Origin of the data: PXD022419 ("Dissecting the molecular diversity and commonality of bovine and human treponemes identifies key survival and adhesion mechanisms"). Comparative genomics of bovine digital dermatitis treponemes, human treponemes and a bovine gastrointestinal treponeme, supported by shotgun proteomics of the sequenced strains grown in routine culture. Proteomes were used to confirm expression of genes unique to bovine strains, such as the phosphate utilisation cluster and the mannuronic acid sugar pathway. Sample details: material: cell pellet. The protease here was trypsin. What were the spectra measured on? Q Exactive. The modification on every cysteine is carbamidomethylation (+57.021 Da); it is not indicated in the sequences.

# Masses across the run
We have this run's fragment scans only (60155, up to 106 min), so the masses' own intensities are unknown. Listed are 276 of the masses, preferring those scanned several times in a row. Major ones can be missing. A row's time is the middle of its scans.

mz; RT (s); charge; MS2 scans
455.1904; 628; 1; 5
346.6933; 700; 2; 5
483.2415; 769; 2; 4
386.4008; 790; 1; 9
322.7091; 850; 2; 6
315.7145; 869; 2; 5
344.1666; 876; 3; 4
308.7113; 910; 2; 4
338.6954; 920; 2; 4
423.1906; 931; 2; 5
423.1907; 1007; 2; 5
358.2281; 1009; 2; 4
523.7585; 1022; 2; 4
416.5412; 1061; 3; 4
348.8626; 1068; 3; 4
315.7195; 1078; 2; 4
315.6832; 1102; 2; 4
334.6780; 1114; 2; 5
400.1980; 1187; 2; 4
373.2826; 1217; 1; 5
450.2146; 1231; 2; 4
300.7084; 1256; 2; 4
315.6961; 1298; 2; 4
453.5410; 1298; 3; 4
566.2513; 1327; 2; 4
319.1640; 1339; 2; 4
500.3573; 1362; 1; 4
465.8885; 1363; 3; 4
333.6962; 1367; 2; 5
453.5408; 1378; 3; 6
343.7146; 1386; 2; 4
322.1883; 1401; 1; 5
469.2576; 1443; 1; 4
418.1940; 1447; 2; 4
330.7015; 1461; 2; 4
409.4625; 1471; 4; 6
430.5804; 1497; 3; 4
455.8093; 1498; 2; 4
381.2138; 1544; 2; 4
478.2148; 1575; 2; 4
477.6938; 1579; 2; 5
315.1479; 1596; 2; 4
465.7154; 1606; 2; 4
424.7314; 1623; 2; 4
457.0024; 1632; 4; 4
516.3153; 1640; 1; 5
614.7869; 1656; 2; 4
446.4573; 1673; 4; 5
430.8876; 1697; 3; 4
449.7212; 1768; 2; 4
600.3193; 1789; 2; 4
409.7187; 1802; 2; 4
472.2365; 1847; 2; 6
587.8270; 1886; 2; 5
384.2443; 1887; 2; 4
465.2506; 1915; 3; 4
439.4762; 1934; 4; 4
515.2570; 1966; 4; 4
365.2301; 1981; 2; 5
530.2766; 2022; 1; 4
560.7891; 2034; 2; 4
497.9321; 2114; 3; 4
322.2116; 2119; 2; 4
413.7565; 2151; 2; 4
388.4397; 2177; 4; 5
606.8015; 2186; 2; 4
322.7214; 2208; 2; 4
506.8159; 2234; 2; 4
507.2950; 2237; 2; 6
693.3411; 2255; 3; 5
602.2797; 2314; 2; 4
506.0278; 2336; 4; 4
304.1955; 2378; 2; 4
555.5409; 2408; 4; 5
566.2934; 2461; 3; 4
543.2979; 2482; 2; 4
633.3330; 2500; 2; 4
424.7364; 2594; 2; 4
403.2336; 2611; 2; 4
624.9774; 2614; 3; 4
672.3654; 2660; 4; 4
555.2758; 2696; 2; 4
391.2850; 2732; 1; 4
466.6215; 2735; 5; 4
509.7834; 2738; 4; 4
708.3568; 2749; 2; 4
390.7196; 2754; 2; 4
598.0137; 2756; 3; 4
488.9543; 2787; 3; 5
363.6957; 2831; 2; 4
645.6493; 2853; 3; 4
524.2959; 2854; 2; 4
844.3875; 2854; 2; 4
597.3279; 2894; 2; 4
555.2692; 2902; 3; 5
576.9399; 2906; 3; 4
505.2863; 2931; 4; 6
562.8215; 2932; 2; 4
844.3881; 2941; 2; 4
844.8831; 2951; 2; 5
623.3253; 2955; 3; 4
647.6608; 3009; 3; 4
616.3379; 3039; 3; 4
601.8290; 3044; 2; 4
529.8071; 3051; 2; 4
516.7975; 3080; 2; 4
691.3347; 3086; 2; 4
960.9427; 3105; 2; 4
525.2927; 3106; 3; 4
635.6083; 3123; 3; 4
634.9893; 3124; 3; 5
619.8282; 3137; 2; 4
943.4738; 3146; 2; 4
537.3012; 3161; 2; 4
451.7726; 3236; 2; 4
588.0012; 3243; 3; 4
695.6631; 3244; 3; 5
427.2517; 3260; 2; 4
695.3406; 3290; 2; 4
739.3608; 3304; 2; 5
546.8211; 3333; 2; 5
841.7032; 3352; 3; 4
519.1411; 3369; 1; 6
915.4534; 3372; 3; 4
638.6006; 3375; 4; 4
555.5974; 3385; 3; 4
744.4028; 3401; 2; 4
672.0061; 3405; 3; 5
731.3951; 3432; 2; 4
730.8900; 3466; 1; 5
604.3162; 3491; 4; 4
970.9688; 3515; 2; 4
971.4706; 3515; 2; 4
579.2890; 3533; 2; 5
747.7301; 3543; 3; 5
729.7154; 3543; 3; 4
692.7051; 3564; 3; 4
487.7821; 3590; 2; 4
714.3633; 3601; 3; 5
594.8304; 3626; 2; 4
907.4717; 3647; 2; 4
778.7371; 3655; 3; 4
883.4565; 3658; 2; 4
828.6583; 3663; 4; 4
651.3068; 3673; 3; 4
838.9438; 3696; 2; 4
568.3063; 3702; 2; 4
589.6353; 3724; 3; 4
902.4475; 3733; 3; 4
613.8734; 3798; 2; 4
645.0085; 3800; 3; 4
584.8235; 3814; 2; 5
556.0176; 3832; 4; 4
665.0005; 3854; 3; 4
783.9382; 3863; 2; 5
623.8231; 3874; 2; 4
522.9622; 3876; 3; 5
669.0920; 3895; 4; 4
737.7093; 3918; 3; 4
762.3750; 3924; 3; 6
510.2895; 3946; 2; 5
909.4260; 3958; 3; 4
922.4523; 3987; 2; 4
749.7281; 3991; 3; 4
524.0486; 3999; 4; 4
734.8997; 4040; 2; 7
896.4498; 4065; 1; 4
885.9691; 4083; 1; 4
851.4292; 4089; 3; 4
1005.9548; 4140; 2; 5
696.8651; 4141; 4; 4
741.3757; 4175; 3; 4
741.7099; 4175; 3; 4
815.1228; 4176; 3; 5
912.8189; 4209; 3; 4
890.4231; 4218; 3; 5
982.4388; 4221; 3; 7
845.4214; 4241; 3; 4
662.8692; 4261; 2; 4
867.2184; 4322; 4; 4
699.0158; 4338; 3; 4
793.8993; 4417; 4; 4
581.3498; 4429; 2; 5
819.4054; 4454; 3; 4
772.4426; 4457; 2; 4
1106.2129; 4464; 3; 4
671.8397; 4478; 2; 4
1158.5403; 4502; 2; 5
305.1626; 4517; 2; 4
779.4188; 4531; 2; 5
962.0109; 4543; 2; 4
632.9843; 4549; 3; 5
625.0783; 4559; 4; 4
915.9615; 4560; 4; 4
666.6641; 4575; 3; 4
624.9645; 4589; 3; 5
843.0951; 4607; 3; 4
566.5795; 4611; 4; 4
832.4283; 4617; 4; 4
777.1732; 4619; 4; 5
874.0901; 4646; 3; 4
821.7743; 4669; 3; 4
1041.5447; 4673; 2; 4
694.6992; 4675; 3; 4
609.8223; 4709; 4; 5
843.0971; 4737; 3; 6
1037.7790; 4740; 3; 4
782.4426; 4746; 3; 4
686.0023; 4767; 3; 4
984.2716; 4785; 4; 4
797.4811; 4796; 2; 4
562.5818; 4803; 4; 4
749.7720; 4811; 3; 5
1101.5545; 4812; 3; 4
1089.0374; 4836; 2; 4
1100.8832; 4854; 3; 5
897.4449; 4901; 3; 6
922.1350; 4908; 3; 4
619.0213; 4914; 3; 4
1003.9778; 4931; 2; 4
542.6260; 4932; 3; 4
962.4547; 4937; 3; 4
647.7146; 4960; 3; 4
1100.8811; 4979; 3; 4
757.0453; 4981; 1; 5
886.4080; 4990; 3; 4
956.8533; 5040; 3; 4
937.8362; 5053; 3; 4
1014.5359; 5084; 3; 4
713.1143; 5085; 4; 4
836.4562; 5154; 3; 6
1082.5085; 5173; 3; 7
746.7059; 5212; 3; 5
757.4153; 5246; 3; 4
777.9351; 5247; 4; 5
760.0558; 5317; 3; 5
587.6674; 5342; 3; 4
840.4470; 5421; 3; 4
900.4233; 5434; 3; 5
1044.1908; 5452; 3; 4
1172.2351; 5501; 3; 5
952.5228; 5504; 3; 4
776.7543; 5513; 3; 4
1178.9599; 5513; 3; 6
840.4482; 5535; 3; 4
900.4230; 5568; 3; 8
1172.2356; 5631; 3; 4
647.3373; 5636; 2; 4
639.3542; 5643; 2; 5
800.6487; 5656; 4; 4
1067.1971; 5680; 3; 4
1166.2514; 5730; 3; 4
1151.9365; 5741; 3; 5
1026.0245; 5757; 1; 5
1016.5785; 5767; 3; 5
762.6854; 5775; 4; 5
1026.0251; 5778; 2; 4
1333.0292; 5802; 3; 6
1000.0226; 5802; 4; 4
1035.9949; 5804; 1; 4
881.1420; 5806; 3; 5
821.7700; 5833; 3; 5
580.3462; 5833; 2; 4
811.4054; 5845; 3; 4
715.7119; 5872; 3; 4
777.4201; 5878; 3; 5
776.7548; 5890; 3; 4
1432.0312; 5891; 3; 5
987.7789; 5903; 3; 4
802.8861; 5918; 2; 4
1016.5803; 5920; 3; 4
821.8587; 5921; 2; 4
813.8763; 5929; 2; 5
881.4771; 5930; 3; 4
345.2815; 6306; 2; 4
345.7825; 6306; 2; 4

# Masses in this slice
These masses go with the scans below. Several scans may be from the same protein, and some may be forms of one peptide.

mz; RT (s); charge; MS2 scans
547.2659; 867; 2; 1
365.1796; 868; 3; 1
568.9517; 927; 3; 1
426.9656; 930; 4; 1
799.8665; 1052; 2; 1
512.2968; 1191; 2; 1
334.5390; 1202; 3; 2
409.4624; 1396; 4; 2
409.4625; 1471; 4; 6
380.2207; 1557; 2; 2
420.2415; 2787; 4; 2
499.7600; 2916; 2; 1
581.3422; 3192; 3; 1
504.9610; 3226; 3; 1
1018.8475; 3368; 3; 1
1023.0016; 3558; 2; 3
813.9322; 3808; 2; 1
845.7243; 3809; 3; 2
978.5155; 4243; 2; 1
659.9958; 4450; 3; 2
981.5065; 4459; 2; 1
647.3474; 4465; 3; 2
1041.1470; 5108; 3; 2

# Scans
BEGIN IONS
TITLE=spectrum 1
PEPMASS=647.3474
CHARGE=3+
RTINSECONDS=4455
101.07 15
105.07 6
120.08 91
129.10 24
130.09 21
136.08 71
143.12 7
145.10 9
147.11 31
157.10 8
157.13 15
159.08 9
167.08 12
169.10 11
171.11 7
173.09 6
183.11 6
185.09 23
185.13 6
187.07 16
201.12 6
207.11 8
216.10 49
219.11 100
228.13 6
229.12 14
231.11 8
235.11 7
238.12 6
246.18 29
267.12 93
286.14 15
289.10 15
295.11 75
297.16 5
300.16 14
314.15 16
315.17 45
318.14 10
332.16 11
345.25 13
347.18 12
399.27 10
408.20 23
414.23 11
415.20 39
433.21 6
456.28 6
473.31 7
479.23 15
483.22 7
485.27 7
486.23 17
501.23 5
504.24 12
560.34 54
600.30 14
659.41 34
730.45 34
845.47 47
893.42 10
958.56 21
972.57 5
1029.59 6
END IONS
Ranked matches:
1. YMIAPSFTALDAVSQVVK 0.99
From: Triosephosphate isomerase (tpiA, A0A0B7GU76, Treponema phagedenis)
Assigned peaks: 267.12 -> a2, 120.08 -> Imm-F, 295.11 -> b2, 136.08 -> Imm-Y, 560.34 -> y5, 216.10 -> internal-SQ, 845.47 -> y8, 315.17 -> internal-VSQ, 659.41 -> y6, 730.45 -> y7, 147.11 -> y1, 246.18 -> y2, 129.10 -> y1-H2O, 408.20 -> b3, 185.09 -> internal-PS, 130.09 -> y1-NH3, 958.56 -> y9, 187.07 -> internal-DA, 314.15 -> internal-PSF-H2O, 286.14 -> internal-DAV, 157.13 -> internal-IA-CO, 479.23 -> b4, 101.07 -> Imm-Q, 229.12 -> internal-LD, 300.16 -> internal-ALD, 345.25 -> y3, 167.08 -> internal-PS-H2O, 504.24 -> internal-PSFTA, 414.23 -> y8-H2O 2+, 332.16 -> internal-PSF, 169.10 -> internal-AP, 893.42 -> b8-H2O, 159.08 -> internal-DA-CO, 145.10 -> internal-TA-CO, 157.10 -> internal-PS-CO, 207.11 -> internal-SF-CO, 171.11 -> internal-AV, 143.12 -> internal-AV-CO, 473.31 -> y4, 235.11 -> internal-SF, 173.09 -> internal-TA, 185.13 -> internal-IA, 201.12 -> internal-LD-CO, 456.28 -> y4-NH3, 228.13 -> internal-QV, 433.21 -> internal-PSFT, 1029.59 -> y10, 297.16 -> internal-VSQ-H2O

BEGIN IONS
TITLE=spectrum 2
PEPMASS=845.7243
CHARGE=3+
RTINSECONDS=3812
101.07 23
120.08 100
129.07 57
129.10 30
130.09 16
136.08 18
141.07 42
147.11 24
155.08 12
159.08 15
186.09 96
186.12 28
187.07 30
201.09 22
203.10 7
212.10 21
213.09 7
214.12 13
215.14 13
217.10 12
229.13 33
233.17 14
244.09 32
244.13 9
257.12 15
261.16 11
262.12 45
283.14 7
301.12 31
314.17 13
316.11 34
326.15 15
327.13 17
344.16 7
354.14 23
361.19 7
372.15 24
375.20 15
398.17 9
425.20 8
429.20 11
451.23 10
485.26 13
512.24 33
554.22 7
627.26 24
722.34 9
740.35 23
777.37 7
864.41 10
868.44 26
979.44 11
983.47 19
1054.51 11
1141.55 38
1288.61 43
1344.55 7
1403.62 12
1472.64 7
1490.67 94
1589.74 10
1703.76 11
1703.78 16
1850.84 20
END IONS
Ranked matches:
1. AGGADAELFNVSDFSADKLDSYDK 0.99
From: Flavodoxin (fldA, A0A0B7GTZ1, Treponema phagedenis)
Assigned peaks: 120.08 -> Imm-F, 186.09 -> b3, 1490.67 -> y13, 129.07 -> b2, 262.12 -> internal-FN, 1288.61 -> y11, 141.07 -> internal-SA-H2O, 1141.55 -> y10, 316.11 -> internal-DAE, 229.13 -> a4, 512.24 -> y4, 244.09 -> internal-GAD, 301.12 -> internal-GGAD, 129.10 -> y1-H2O, 187.07 -> internal-AD, 186.12 -> internal-NV-CO, 868.44 -> y7, 627.26 -> y5, 372.15 -> b5, 147.11 -> y1, 354.14 -> b5-H2O, 101.07 -> a2, 740.35 -> y6, 201.09 -> internal-AE, 1850.84 -> y16, 983.47 -> y8, 136.08 -> Imm-Y, 130.09 -> y1-NH3, 1703.78 -> y15, 375.20 -> internal-LFN, 159.08 -> internal-SA, 257.12 -> b4, 233.17 -> internal-LF-CO, 214.12 -> internal-NV, 314.17 -> internal-AEL, 1403.62 -> y12, 1054.51 -> y9, 261.16 -> internal-LF, 429.20 -> internal-DAEL, 1589.74 -> y14, 244.13 -> y2-H2O, 722.34 -> y6-H2O, 1472.64 -> y13-H2O, 554.22 -> b7-H2O, 361.19 -> internal-FNV, 344.16 -> a5

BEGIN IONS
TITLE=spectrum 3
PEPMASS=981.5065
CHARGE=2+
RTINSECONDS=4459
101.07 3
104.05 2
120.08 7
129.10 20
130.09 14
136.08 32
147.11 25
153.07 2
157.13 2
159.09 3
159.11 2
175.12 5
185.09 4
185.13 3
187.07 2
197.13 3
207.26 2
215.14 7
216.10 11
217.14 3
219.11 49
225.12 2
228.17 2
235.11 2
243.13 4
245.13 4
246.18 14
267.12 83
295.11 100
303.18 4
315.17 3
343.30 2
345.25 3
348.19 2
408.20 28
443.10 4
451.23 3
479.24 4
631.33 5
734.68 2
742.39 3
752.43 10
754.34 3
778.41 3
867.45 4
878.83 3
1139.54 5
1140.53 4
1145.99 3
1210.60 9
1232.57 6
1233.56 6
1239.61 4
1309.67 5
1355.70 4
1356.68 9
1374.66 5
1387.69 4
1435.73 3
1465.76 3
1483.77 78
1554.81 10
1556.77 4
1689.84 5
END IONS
Ranked matches:
1. YMIAPSFTALDAVSQVVK with a sodium ion in place of a proton (+21.982 Da) (unlocalised) 0.40
2. none of these 0.60
From: Triosephosphate isomerase (tpiA, A0A0B7GU76, Treponema phagedenis), if the peptide is right
Assigned peaks: 295.11 -> b2, 267.12 -> a2, 1483.77 -> y14, 136.08 -> Imm-Y, 408.20 -> b3, 147.11 -> y1, 129.10 -> y1-H2O, 130.09 -> y1-NH3, 246.18 -> y2, 216.10 -> internal-SQ, 1554.81 -> y15, 120.08 -> Imm-F, 1232.57 -> b11, 245.13 -> internal-MI, 185.09 -> internal-PS, 479.24 -> b4, 867.45 -> y8, 315.17 -> internal-VSQ, 742.39 -> y14 2+, 1465.76 -> y14-H2O, 185.13 -> internal-IA, 101.07 -> Imm-Q, 345.25 -> y3, 217.14 -> internal-MI-CO, 104.05 -> Imm-M, 157.13 -> internal-IA-CO, 235.11 -> internal-SF, 228.17 -> y2-H2O

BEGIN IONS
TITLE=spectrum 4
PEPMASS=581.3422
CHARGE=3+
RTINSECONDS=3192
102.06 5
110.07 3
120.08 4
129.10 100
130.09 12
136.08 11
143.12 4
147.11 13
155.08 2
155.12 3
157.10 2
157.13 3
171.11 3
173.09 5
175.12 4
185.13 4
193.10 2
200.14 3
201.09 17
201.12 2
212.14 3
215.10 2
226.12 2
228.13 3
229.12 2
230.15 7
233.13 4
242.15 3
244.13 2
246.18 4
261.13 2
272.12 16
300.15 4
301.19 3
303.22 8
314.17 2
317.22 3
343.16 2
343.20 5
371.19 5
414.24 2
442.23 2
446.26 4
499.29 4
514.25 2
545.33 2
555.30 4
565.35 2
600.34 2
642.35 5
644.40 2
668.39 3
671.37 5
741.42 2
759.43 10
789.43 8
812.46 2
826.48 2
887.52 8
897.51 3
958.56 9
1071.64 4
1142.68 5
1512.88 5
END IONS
Ranked matches:
1. TKAEAVALAKDVVEAVK 0.99
From: Triosephosphate isomerase (tpiA, A0A0B7GU76, Treponema phagedenis)
Assigned peaks: 129.10 -> y1-H2O, 272.12 -> internal-AEA, 147.11 -> y1, 130.09 -> y1-NH3, 759.43 -> y7, 958.56 -> y9, 887.52 -> y8, 230.15 -> b2, 102.06 -> Imm-E, 371.19 -> internal-AEAV, 1142.68 -> y11, 671.37 -> b7, 343.20 -> internal-KDV, 1512.88 -> y15, 446.26 -> y4, 246.18 -> y2, 300.15 -> internal-EAV, 1071.64 -> y10, 317.22 -> y3, 242.15 -> internal-AVA, 212.14 -> b2-H2O, 301.19 -> b3, 644.40 -> y6, 314.17 -> internal-DVV, 600.34 -> b6, 545.33 -> y5, 741.42 -> y7-H2O, 414.24 -> internal-AKDV

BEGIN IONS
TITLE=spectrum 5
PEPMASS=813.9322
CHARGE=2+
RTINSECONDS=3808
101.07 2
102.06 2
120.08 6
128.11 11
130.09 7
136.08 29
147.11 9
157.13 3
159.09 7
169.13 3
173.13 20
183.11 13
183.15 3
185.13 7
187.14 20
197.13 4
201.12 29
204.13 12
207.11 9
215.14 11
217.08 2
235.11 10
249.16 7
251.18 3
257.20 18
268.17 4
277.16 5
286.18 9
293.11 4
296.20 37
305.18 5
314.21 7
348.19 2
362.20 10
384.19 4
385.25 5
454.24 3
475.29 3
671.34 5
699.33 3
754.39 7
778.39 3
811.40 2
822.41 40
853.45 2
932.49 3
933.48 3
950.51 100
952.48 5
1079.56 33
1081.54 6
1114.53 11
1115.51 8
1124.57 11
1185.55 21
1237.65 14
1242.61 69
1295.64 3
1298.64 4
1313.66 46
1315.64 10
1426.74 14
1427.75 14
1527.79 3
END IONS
Ranked matches: unknown

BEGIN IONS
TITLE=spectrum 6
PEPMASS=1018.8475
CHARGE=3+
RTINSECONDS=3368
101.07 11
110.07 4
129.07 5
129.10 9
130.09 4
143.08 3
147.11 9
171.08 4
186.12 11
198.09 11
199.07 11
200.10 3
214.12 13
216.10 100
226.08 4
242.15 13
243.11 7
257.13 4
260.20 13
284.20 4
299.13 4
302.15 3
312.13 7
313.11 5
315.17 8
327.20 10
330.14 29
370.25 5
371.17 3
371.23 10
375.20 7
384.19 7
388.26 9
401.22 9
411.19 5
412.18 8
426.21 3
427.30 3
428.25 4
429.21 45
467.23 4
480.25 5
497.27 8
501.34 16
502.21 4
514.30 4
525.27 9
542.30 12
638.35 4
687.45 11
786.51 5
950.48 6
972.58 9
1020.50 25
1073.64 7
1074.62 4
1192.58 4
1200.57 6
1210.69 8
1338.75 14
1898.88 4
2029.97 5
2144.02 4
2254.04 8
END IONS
Ranked matches:
1. NTNVLLGAQNMSTDEQGAHTGEVSVLQLK 0.99
From: Triosephosphate isomerase (tpiA, A0A0B7GU76, Treponema phagedenis)
Assigned peaks: 216.10 -> b2, 429.21 -> b4, 330.14 -> b3, 501.34 -> y4, 1338.75 -> y13, 242.15 -> internal-LQ, 214.12 -> internal-NV, 260.20 -> y2, 542.30 -> b5, 101.07 -> Imm-Q, 687.45 -> y6, 186.12 -> internal-NV-CO, 198.09 -> b2-H2O, 199.07 -> b2-NH3, 327.20 -> internal-NVL, 371.23 -> y3-NH3, 401.22 -> a4, 972.58 -> y9, 388.26 -> y3, 129.10 -> y1-H2O, 147.11 -> y1, 525.27 -> b5-NH3, 1210.69 -> y11, 315.17 -> internal-TNV, 412.18 -> b4-NH3, 243.11 -> internal-QN, 312.13 -> b3-H2O, 1073.64 -> y10, 786.51 -> y7, 313.11 -> b3-NH3, 370.25 -> y3-H2O, 411.19 -> b4-H2O, 129.07 -> internal-GA, 257.13 -> internal-GAQ, 2144.02 -> y20, 110.07 -> Imm-H, 428.25 -> internal-TNVL, 638.35 -> b6-NH3, 130.09 -> y1-NH3, 514.30 -> a5, 284.20 -> internal-LLG, 200.10 -> internal-AQ, 302.15 -> a3, 371.17 -> internal-GAQN

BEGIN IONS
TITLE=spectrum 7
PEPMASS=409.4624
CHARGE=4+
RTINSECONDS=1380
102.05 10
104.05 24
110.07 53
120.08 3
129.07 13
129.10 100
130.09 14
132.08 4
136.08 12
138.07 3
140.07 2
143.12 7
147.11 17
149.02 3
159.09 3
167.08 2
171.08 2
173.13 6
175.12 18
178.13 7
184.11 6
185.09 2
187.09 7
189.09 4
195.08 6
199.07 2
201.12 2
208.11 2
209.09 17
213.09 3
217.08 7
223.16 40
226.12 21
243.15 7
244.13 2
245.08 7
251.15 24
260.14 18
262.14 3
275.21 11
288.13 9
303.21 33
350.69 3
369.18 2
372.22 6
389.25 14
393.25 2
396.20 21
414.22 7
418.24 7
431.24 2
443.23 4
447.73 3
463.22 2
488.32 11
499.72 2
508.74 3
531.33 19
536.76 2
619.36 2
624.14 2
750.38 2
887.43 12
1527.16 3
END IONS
Ranked matches:
1. HIYKETDEMVNKK 0.99
From: Triosephosphate isomerase (tpiA, A0A0B7GU76, Treponema phagedenis)
Assigned peaks: 129.10 -> y1-H2O, 110.07 -> Imm-H, 223.16 -> a2, 104.05 -> Imm-M, 251.15 -> b2, 396.20 -> b3-H2O, 147.11 -> y1, 130.09 -> y1-NH3, 389.25 -> y3, 136.08 -> Imm-Y, 887.43 -> b7, 488.32 -> y4, 275.21 -> y2, 245.08 -> internal-DE, 243.15 -> internal-NK, 217.08 -> internal-TD, 414.22 -> b3, 372.22 -> y3-NH3, 189.09 -> internal-TD-CO, 508.74 -> b8 2+, 619.36 -> y5, 199.07 -> internal-TD-H2O

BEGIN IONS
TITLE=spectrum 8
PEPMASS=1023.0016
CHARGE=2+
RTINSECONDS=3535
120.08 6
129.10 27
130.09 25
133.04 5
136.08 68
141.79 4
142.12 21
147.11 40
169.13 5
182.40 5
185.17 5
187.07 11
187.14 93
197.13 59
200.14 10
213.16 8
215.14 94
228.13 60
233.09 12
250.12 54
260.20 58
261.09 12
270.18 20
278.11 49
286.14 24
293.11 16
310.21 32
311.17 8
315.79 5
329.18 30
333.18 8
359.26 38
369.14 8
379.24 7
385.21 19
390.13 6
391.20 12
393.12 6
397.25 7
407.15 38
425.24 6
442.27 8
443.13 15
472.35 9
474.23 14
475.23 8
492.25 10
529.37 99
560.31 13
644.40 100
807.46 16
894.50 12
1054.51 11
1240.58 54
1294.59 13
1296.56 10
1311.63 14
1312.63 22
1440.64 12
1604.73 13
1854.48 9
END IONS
Ranked matches: unknown

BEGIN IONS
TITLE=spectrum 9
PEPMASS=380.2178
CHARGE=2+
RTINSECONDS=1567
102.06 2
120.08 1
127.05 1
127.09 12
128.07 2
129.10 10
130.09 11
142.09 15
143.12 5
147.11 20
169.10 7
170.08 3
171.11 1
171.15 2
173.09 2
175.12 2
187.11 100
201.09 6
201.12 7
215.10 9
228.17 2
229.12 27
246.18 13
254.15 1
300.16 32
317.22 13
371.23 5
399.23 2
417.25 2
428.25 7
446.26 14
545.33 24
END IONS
Against scan 4, this peptide measures about 982.58 Da lighter. Recurring here: that scan's y1, y2, y3, y4 and y5.
Ranked matches:
1. DVVEAVK 0.99
From: Triosephosphate isomerase (tpiA, A0A0B7GU76, Treponema phagedenis)
Assigned peaks: 187.11 -> a2, 300.16 -> internal-VEA, 229.12 -> internal-VE, 545.33 -> y5, 147.11 -> y1, 446.26 -> y4, 317.22 -> y3, 246.18 -> y2, 130.09 -> y1-NH3, 129.10 -> y1-H2O, 215.10 -> b2, 201.12 -> internal-VE-CO, 428.25 -> y4-H2O, 201.09 -> internal-EA, 143.12 -> internal-AV-CO, 399.23 -> internal-VVEA, 228.17 -> y2-H2O, 173.09 -> internal-EA-CO, 102.06 -> Imm-E, 171.11 -> internal-AV

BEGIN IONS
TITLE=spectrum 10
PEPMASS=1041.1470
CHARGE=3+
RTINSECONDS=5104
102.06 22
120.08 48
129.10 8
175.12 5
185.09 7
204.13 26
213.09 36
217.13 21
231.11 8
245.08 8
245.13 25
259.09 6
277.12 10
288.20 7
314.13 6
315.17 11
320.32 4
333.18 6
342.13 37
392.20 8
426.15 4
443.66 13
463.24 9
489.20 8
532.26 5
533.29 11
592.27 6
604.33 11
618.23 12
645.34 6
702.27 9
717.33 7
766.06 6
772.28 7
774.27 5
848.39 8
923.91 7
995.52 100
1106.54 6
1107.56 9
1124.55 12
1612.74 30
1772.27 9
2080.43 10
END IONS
Ranked matches:
1. IAFGCPAM[Oxidation]GSEELEPDEFEPFFASIEGK as its M+1 isotope 0.90
From: Flavodoxin (fldA, A0A0B7GTZ1, Treponema phagedenis)
Assigned peaks: 995.52 -> y9, 120.08 -> Imm-F, 342.13 -> internal-EPD, 213.09 -> internal-PD, 1612.74 -> y14, 204.13 -> y2, 245.13 -> internal-PF, 102.06 -> Imm-E, 217.13 -> internal-PF-CO, 1124.55 -> y10, 604.33 -> y6, 315.17 -> y3-H2O, 533.29 -> y5, 277.12 -> internal-EF, 245.08 -> internal-DE, 489.20 -> internal-PDEF, 392.20 -> internal-PFF, 129.10 -> y1-H2O, 185.09 -> internal-PD-CO, 717.33 -> b7, 333.18 -> y3, 259.09 -> internal-EE

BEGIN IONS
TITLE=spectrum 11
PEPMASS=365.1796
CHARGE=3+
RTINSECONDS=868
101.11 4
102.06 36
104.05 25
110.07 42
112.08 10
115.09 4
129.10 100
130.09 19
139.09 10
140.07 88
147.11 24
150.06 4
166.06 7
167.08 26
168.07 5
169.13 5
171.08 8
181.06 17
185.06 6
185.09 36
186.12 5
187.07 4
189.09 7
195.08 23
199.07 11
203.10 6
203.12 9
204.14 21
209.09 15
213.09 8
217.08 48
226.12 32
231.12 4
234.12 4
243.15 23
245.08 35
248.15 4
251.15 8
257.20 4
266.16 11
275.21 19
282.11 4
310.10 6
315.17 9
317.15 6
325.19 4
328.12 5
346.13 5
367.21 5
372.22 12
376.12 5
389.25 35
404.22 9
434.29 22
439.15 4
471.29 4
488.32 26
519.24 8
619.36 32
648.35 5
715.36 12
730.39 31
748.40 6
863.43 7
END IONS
Relative to scan 7, this peptide measures about 541.30 Da lighter. Shared peaks include that scan's y1, y2, y3, y4 and y5. Moved by the same mass: that scan's b7 to 346.13 (b3 here).
Ranked matches:
1. ETDEMVNKK 0.99
From: Triosephosphate isomerase (tpiA, A0A0B7GU76, Treponema phagedenis)
Assigned peaks: 129.10 -> y1-H2O, 102.06 -> a1, 389.25 -> y3, 619.36 -> y5, 730.39 -> y6-H2O, 488.32 -> y4, 104.05 -> Imm-M, 147.11 -> y1, 130.09 -> y1-NH3, 275.21 -> y2, 372.22 -> y3-NH3, 213.09 -> b2-H2O, 863.43 -> y7, 203.10 -> a2, 748.40 -> y6, 328.12 -> b3-H2O, 346.13 -> b3, 376.12 -> internal-DEM, 257.20 -> y2-H2O, 471.29 -> y4-NH3, 101.11 -> Imm-K

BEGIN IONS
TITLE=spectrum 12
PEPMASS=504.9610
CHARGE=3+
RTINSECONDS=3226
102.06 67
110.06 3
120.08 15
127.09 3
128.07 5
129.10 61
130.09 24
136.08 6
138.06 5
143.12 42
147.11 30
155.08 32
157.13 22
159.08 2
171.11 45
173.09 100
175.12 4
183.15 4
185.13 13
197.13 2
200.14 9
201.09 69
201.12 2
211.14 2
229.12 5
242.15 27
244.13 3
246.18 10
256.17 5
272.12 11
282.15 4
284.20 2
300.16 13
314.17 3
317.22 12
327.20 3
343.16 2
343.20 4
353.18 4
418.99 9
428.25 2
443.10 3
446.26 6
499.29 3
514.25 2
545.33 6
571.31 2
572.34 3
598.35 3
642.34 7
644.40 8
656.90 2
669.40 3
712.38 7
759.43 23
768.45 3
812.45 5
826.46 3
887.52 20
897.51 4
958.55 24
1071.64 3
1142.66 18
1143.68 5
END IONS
Against scan 4, the neutral mass is about 229.14 Da lighter. The peaks in common include that scan's y3, y4, y5, y6, y7, y8, y9 and y10.
Ranked matches:
1. AEAVALAKDVVEAVK 0.99
From: Triosephosphate isomerase (tpiA, A0A0B7GU76, Treponema phagedenis)
Assigned peaks: 173.09 -> a2, 201.09 -> b2, 102.06 -> Imm-E, 129.10 -> y1-H2O, 171.11 -> internal-AV, 143.12 -> internal-AV-CO, 147.11 -> y1, 242.15 -> internal-AVA, 130.09 -> y1-NH3, 958.55 -> y9, 759.43 -> y7, 157.13 -> internal-AL-CO, 887.52 -> y8, 185.13 -> internal-AL, 300.16 -> internal-EAV, 317.22 -> y3, 272.12 -> b3, 246.18 -> y2, 200.14 -> internal-AK, 644.40 -> y6, 545.33 -> y5, 446.26 -> y4, 256.17 -> internal-ALA, 229.12 -> internal-VE, 282.15 -> internal-EAV-H2O, 343.20 -> internal-KDV, 353.18 -> b4-H2O, 314.17 -> internal-DVV, 244.13 -> a3, 1071.64 -> y10, 499.29 -> parent-NH3 3+, 284.20 -> internal-VAL, 656.90 -> y13 2+, 428.25 -> y4-H2O

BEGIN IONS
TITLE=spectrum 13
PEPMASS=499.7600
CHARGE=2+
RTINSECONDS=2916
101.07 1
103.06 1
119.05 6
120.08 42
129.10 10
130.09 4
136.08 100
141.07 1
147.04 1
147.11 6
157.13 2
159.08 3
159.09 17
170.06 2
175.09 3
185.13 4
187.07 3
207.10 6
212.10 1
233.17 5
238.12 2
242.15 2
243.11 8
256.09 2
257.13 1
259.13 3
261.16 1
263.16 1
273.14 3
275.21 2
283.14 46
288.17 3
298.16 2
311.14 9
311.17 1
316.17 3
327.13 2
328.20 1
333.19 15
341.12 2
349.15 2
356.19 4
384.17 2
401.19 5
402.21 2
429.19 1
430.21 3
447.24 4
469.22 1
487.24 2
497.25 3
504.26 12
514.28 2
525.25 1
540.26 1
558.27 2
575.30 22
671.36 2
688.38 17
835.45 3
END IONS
Ranked matches:
1. YFIAGNWK 0.99
From: Triosephosphate isomerase (tpiA, A0A0B7GU76, Treponema phagedenis)
Assigned peaks: 136.08 -> Imm-Y, 283.14 -> a2, 120.08 -> Imm-F, 575.30 -> y5, 688.38 -> y6, 159.09 -> Imm-W, 333.19 -> y2, 504.26 -> y4, 129.10 -> y1-H2O, 311.14 -> b2, 243.11 -> internal-AGN, 147.11 -> y1, 233.17 -> internal-FI-CO, 185.13 -> internal-IA, 130.09 -> y1-NH3, 356.19 -> internal-IAGN, 447.24 -> y3, 835.45 -> y7, 430.21 -> y3-NH3, 316.17 -> y2-NH3, 157.13 -> internal-IA-CO, 242.15 -> internal-IAG, 558.27 -> y5-NH3, 487.24 -> y4-NH3, 671.36 -> y6-NH3, 429.19 -> internal-AGNW, 261.16 -> internal-FI

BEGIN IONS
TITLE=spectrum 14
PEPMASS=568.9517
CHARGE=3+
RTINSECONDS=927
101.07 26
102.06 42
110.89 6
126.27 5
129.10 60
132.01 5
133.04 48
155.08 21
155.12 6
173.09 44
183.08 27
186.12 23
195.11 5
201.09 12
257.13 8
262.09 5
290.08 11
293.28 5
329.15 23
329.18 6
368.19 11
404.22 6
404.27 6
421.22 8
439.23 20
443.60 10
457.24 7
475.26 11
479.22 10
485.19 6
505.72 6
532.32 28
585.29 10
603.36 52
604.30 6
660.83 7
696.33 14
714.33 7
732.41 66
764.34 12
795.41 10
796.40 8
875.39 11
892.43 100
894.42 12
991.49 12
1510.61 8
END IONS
Ranked matches:
1. EAGKAEQVCEAQTRK 0.99
From: Triosephosphate isomerase (tpiA, A0A0B7GU76, Treponema phagedenis)
Assigned peaks: 892.43 -> y7, 732.41 -> y6, 129.10 -> y1-H2O, 603.36 -> y5, 133.04 -> Imm-C(cam), 173.09 -> a2, 102.06 -> a1, 532.32 -> y4, 183.08 -> b2-H2O, 101.07 -> Imm-Q, 329.15 -> internal-AEQ, 186.12 -> internal-GK, 439.23 -> b5-H2O, 696.33 -> b7-H2O, 991.49 -> y8, 201.09 -> b2, 368.19 -> b4-H2O, 290.08 -> internal-CE, 875.39 -> y7-NH3, 795.41 -> b8-H2O, 457.24 -> b5, 714.33 -> b7, 404.27 -> y3, 329.18 -> internal-KAE, 262.09 -> internal-CE-CO

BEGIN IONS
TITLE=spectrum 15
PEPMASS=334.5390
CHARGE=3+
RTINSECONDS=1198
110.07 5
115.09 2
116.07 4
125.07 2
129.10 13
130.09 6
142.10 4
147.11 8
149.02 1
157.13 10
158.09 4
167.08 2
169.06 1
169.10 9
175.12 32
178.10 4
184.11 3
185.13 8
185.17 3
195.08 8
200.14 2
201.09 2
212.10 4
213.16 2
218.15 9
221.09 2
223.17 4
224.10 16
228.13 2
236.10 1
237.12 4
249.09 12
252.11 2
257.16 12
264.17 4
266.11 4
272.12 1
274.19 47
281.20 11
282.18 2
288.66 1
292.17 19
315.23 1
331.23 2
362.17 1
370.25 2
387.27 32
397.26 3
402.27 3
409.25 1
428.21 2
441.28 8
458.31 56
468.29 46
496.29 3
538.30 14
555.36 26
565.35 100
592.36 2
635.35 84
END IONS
Against scan 4, this peptide measures about 740.41 Da lighter. The peaks in common include that scan's y1. Shifted by that mass: scan 4's y9 to 218.15 (y2 here), y10 to 331.23 (y3 here), y11 to 402.27 (y4 here).
Ranked matches:
1. TKAEAVALAK 0.90
From: Triosephosphate isomerase (tpiA, A0A0B7GU76, Treponema phagedenis)
Assigned peaks: 129.10 -> y1-H2O, 218.15 -> y2, 147.11 -> y1, 130.09 -> y1-NH3, 402.27 -> y4, 200.14 -> y2-H2O, 331.23 -> y3

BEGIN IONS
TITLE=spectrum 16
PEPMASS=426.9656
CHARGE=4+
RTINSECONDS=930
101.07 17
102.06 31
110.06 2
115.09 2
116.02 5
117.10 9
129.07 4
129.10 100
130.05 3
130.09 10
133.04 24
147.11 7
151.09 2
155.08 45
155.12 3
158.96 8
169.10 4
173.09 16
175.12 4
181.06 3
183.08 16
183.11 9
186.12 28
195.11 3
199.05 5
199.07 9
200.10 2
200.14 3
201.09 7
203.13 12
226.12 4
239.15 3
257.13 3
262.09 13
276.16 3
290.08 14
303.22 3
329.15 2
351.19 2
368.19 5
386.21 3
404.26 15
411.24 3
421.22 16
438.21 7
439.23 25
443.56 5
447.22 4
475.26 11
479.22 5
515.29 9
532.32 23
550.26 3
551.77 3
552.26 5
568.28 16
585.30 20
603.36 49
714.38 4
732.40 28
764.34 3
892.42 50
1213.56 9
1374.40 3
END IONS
The same neutral mass as scan 14, at another charge and at about the same time. The peaks in common include scan 14's b2, y3, y4, y5, y6 and y7.
Ranked matches:
1. EAGKAEQVCEAQTRK 0.99
From: Triosephosphate isomerase (tpiA, A0A0B7GU76, Treponema phagedenis)
Assigned peaks: 129.10 -> y1-H2O, 892.42 -> y7, 603.36 -> y5, 102.06 -> a1, 186.12 -> internal-GK, 732.40 -> y6, 439.23 -> b5-H2O, 133.04 -> Imm-C(cam), 532.32 -> y4, 101.07 -> Imm-Q, 568.28 -> b6-H2O, 173.09 -> a2, 183.08 -> b2-H2O, 404.26 -> y3, 290.08 -> internal-CE, 262.09 -> internal-CE-CO, 130.09 -> y1-NH3, 515.29 -> y4-NH3, 438.21 -> y7-NH3 2+, 147.11 -> y1, 201.09 -> b2, 368.19 -> b4-H2O, 714.38 -> y6-H2O, 129.07 -> internal-AG, 303.22 -> y2, 551.77 -> y9-NH3 2+, 200.14 -> internal-KA, 386.21 -> b4, 329.15 -> internal-AEQ, 200.10 -> internal-AQ

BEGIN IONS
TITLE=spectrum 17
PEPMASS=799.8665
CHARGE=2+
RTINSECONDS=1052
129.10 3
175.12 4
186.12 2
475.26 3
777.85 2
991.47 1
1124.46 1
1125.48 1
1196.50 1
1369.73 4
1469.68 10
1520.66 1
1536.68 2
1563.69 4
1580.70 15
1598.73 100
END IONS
Ranked matches:
1. EAGKAEQVCEAQTR + a sodium ion in place of a proton (+21.982 Da) (site open) 0.40
2. none of these 0.60
From: Triosephosphate isomerase (tpiA, A0A0B7GU76, Treponema phagedenis), if the peptide is right
Assigned peaks: 1598.73 -> parent, 1469.68 -> y13, 175.12 -> y1, 475.26 -> y4, 991.47 -> y8, 1124.46 -> b10, 1196.50 -> y10-NH3

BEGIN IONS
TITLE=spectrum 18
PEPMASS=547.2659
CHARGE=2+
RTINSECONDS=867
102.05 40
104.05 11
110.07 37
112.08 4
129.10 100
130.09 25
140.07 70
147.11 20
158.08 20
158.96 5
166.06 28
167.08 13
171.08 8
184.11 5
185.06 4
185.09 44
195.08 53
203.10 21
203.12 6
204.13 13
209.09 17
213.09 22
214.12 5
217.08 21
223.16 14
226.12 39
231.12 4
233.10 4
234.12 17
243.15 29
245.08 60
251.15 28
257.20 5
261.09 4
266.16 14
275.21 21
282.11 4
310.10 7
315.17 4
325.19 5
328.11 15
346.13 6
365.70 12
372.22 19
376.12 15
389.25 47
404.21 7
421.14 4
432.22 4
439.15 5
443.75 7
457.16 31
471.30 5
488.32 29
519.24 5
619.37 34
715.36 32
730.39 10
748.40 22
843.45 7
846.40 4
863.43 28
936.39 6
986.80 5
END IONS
The same neutral mass as scan 11, at another charge and at about the same time. Recurring here: that scan's b3, y1, y2, y3, y4, y5, y6 and y7.
Ranked matches:
1. ETDEMVNKK 0.99
From: Triosephosphate isomerase (tpiA, A0A0B7GU76, Treponema phagedenis)
Assigned peaks: 129.10 -> y1-H2O, 389.25 -> y3, 619.37 -> y5, 457.16 -> b4-H2O, 488.32 -> y4, 863.43 -> y7, 130.09 -> y1-NH3, 213.09 -> b2-H2O, 748.40 -> y6, 275.21 -> y2, 203.10 -> a2, 147.11 -> y1, 372.22 -> y3-NH3, 328.11 -> b3-H2O, 376.12 -> internal-DEM, 365.70 -> y6-H2O 2+, 104.05 -> Imm-M, 730.39 -> y6-H2O, 346.13 -> b3, 257.20 -> y2-H2O, 471.30 -> y4-NH3, 432.22 -> y7 2+

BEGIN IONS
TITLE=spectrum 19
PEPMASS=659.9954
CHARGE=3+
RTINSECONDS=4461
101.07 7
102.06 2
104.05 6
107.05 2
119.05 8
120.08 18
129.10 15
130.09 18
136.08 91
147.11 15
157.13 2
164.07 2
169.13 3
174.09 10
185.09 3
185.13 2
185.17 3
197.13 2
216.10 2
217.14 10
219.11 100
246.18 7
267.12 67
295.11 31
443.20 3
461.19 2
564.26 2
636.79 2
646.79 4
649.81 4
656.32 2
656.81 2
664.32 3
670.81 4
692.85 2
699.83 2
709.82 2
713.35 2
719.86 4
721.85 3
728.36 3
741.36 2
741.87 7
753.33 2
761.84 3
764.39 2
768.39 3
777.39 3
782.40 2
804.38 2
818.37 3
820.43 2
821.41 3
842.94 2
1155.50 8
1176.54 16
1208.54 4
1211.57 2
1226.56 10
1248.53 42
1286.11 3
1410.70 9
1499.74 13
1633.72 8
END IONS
Ranked matches:
1. YMIAPSFTALDAVSQVVK and a calcium ion in place of two protons (+37.947 Da), position not fixed by the fragments 0.35
2. none of these 0.65
From: Triosephosphate isomerase (tpiA, A0A0B7GU76, Treponema phagedenis), if the peptide is right
Assigned peaks: 136.08 -> Imm-Y, 267.12 -> a2, 1248.53 -> b11, 295.11 -> b2, 130.09 -> y1-NH3, 120.08 -> Imm-F, 147.11 -> y1, 129.10 -> y1-H2O, 1499.74 -> y14, 1633.72 -> b15, 741.87 -> y14-NH3 2+, 246.18 -> y2, 101.07 -> Imm-Q, 104.05 -> Imm-M, 649.81 -> y12-NH3 2+, 185.09 -> internal-PS, 777.39 -> y15-NH3 2+, 216.10 -> internal-SQ, 692.85 -> y13-H2O 2+, 185.13 -> internal-IA, 157.13 -> internal-IA-CO, 741.36 -> y14-H2O 2+

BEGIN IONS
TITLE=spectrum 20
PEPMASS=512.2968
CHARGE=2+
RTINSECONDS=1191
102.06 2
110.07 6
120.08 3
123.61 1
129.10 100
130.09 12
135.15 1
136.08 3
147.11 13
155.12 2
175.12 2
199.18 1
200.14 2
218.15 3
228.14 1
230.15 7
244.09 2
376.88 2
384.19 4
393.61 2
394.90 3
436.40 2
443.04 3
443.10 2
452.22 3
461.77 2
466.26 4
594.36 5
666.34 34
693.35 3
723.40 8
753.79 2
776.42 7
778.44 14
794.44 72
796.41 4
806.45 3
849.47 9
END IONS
Against scan 4, this peptide measures about 718.43 Da lighter. The peaks in common include scan 4's b2 and y1. Shifted by that mass: that scan's y15 to 794.44 (y8 here).
Ranked matches:
1. TKAEAVALAK plus a sodium ion in place of a proton (+21.982 Da), site not determined 0.90
From: Triosephosphate isomerase (tpiA, A0A0B7GU76, Treponema phagedenis)
Assigned peaks: 129.10 -> y1-H2O, 794.44 -> y8, 778.44 -> a8, 147.11 -> y1, 130.09 -> y1-NH3, 723.40 -> y7, 230.15 -> b2, 776.42 -> y8-H2O, 218.15 -> y2, 693.35 -> b7, 806.45 -> b8, 461.77 -> y9 2+, 200.14 -> y2-H2O

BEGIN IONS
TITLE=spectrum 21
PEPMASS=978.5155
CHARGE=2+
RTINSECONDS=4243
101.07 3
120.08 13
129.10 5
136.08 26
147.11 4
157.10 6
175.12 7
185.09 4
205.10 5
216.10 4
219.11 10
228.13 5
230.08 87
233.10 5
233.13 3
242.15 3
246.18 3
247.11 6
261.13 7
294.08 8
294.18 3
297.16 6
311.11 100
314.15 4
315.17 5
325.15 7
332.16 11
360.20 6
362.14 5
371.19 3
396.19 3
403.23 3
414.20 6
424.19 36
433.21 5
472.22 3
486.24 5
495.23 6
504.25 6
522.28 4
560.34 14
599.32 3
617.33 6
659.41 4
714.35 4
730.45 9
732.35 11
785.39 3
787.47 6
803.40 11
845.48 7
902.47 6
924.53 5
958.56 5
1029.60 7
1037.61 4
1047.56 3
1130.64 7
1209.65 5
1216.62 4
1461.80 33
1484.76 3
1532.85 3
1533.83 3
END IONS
Against scan 1, this peptide measures about 16.00 Da heavier. Recurring here: scan 1's y1, y2, y5, y6, y7, y8, y9 and y10. Moved by the same mass: that scan's b2 to 311.11, b3 to 424.19, b4 to 495.23.
Ranked matches:
1. YM[Oxidation]IAPSFTALDAVSQVVK 0.99
From: Triosephosphate isomerase (tpiA, A0A0B7GU76, Treponema phagedenis)
Assigned peaks: 311.11 -> b2, 424.19 -> b3, 1461.80 -> y14, 136.08 -> Imm-Y, 560.34 -> y5, 120.08 -> Imm-F, 332.16 -> internal-M[Oxidation]IA, 730.45 -> y7, 1130.64 -> y11, 261.13 -> internal-M[Oxidation]I, 1029.60 -> y10, 845.48 -> y8, 617.33 -> internal-PSFTAL, 247.11 -> b2-CH4SO, 297.16 -> internal-VSQ-H2O, 495.23 -> b4, 157.10 -> internal-PS-CO, 504.25 -> internal-PSFTA, 315.17 -> internal-VSQ, 958.56 -> y9, 228.13 -> internal-QV, 433.21 -> internal-PSFT, 129.10 -> y1-H2O, 147.11 -> y1, 216.10 -> internal-SQ, 185.09 -> internal-PS, 659.41 -> y6, 1532.85 -> y15, 396.19 -> a3, 101.07 -> Imm-Q, 233.13 -> internal-M[Oxidation]I-CO, 371.19 -> internal-ALDA, 246.18 -> y2

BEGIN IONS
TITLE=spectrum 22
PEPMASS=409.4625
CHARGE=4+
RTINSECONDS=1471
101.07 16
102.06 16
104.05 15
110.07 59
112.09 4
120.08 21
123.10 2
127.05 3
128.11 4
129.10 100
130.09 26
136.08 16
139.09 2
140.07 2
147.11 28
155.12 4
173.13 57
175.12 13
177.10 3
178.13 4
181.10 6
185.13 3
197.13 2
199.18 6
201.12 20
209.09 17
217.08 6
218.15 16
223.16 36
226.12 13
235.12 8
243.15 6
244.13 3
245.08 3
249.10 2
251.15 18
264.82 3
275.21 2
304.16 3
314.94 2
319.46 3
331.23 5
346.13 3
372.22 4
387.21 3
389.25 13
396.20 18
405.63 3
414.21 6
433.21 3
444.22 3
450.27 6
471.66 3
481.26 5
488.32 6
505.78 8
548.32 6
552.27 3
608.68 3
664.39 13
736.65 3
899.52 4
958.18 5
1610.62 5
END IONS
The same precursor as scan 7, but 2 min later. The peaks in common include scan 7's b2, b3, y1, y2, y3 and y4.
Ranked matches:
1. HIYKETDEMVNKK 0.99
From: Triosephosphate isomerase (tpiA, A0A0B7GU76, Treponema phagedenis)
Assigned peaks: 129.10 -> y1-H2O, 110.07 -> Imm-H, 223.16 -> a2, 147.11 -> y1, 130.09 -> y1-NH3, 251.15 -> b2, 396.20 -> b3-H2O, 136.08 -> Imm-Y, 102.06 -> Imm-E, 104.05 -> Imm-M, 389.25 -> y3, 488.32 -> y4, 414.21 -> b3, 372.22 -> y3-NH3, 346.13 -> internal-ETD, 444.22 -> b7 2+, 275.21 -> y2

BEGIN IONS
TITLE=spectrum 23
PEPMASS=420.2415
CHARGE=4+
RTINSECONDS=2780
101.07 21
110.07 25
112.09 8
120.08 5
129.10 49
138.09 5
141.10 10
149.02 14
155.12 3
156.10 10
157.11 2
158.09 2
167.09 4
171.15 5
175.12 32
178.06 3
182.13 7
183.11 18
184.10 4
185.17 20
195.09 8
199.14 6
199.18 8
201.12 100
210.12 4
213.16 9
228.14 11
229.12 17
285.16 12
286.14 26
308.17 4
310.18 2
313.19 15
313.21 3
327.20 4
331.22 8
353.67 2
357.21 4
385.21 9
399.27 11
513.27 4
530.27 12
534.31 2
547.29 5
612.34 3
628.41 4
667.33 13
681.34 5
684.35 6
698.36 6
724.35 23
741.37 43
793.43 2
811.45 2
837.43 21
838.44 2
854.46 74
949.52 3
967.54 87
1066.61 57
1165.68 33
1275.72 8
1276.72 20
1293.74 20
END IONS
Ranked matches:
1. DLGVQVVILGHSERR 0.99
From: Triosephosphate isomerase (tpiA, A0A0B7GU76, Treponema phagedenis)
Assigned peaks: 201.12 -> a2, 967.54 -> y8, 854.46 -> y7, 1066.61 -> y9, 741.37 -> y6, 1165.68 -> y10, 175.12 -> y1, 286.14 -> b3, 110.07 -> Imm-H, 724.35 -> y6-NH3, 101.07 -> Imm-Q, 837.43 -> y7-NH3, 1293.74 -> y11, 1276.72 -> y11-NH3, 185.17 -> internal-VI-CO, 229.12 -> b2, 667.33 -> y5-NH3, 530.27 -> y4-NH3, 285.16 -> internal-GVQ, 228.14 -> internal-VQ, 385.21 -> b4, 213.16 -> internal-VI, 331.22 -> y2, 1275.72 -> y11-H2O, 195.09 -> internal-GH, 112.09 -> Imm-R-NH3, 199.14 -> internal-VV, 684.35 -> y5, 547.29 -> y4, 171.15 -> internal-VV-CO, 167.09 -> internal-GH-CO, 357.21 -> a4, 308.17 -> internal-LGH, 513.27 -> b5, 327.20 -> internal-VQV, 612.34 -> b6, 313.21 -> y2-H2O, 157.11 -> y1-H2O, 158.09 -> y1-NH3

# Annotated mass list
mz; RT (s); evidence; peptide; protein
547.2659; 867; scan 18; ETDEMVNKK; tpiA
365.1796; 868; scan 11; ETDEMVNKK; tpiA
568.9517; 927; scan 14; EAGKAEQVCEAQTRK; tpiA
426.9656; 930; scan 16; EAGKAEQVCEAQTRK; tpiA
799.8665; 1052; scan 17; EAGKAEQVCEAQTR plus a sodium ion in place of a proton (+21.982 Da), site not determined (only a guess); tpiA, if the peptide is right
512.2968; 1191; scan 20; TKAEAVALAK + a sodium ion in place of a proton (+21.982 Da) (site open); tpiA
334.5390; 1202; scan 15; TKAEAVALAK; tpiA
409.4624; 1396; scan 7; HIYKETDEMVNKK; tpiA
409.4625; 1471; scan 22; HIYKETDEMVNKK; tpiA
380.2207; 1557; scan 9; DVVEAVK; tpiA
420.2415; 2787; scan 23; DLGVQVVILGHSERR; tpiA
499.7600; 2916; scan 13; YFIAGNWK; tpiA
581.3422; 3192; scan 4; TKAEAVALAKDVVEAVK; tpiA
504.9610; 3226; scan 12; AEAVALAKDVVEAVK; tpiA
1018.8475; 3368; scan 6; NTNVLLGAQNMSTDEQGAHTGEVSVLQLK; tpiA
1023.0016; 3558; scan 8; unlabelled; -
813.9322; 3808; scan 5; unlabelled; -
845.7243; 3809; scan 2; AGGADAELFNVSDFSADKLDSYDK; fldA
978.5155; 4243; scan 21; YM[Oxidation]IAPSFTALDAVSQVVK; tpiA
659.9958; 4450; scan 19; YMIAPSFTALDAVSQVVK + a calcium ion in place of two protons (+37.947 Da) (site open) (only a guess); tpiA, if the peptide is right
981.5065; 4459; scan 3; YMIAPSFTALDAVSQVVK plus a sodium ion in place of a proton (+21.982 Da), site not determined (only a guess); tpiA, if the peptide is right
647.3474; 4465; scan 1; YMIAPSFTALDAVSQVVK; tpiA
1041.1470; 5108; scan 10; IAFGCPAM[Oxidation]GSEELEPDEFEPFFASIEGK as its M+1 isotope; fldA

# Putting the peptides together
- Scans 1, 4, 6, 7, 9, 11, 12, 13, 14, 15, 16, 18, 20, 21, 22 and 23: 11 peptides of Triosephosphate isomerase (tpiA, A0A0B7GU76, Treponema phagedenis). These scans cover residues 4-11, 15-31, 37-111 and 134-148 of its 249 residues. Scans 3, 17 and 19 may belong here too.
- Scans 2 and 10: 2 peptides of Flavodoxin (fldA, A0A0B7GTZ1, Treponema phagedenis). These scans cover residues 28-79 of its 146 residues.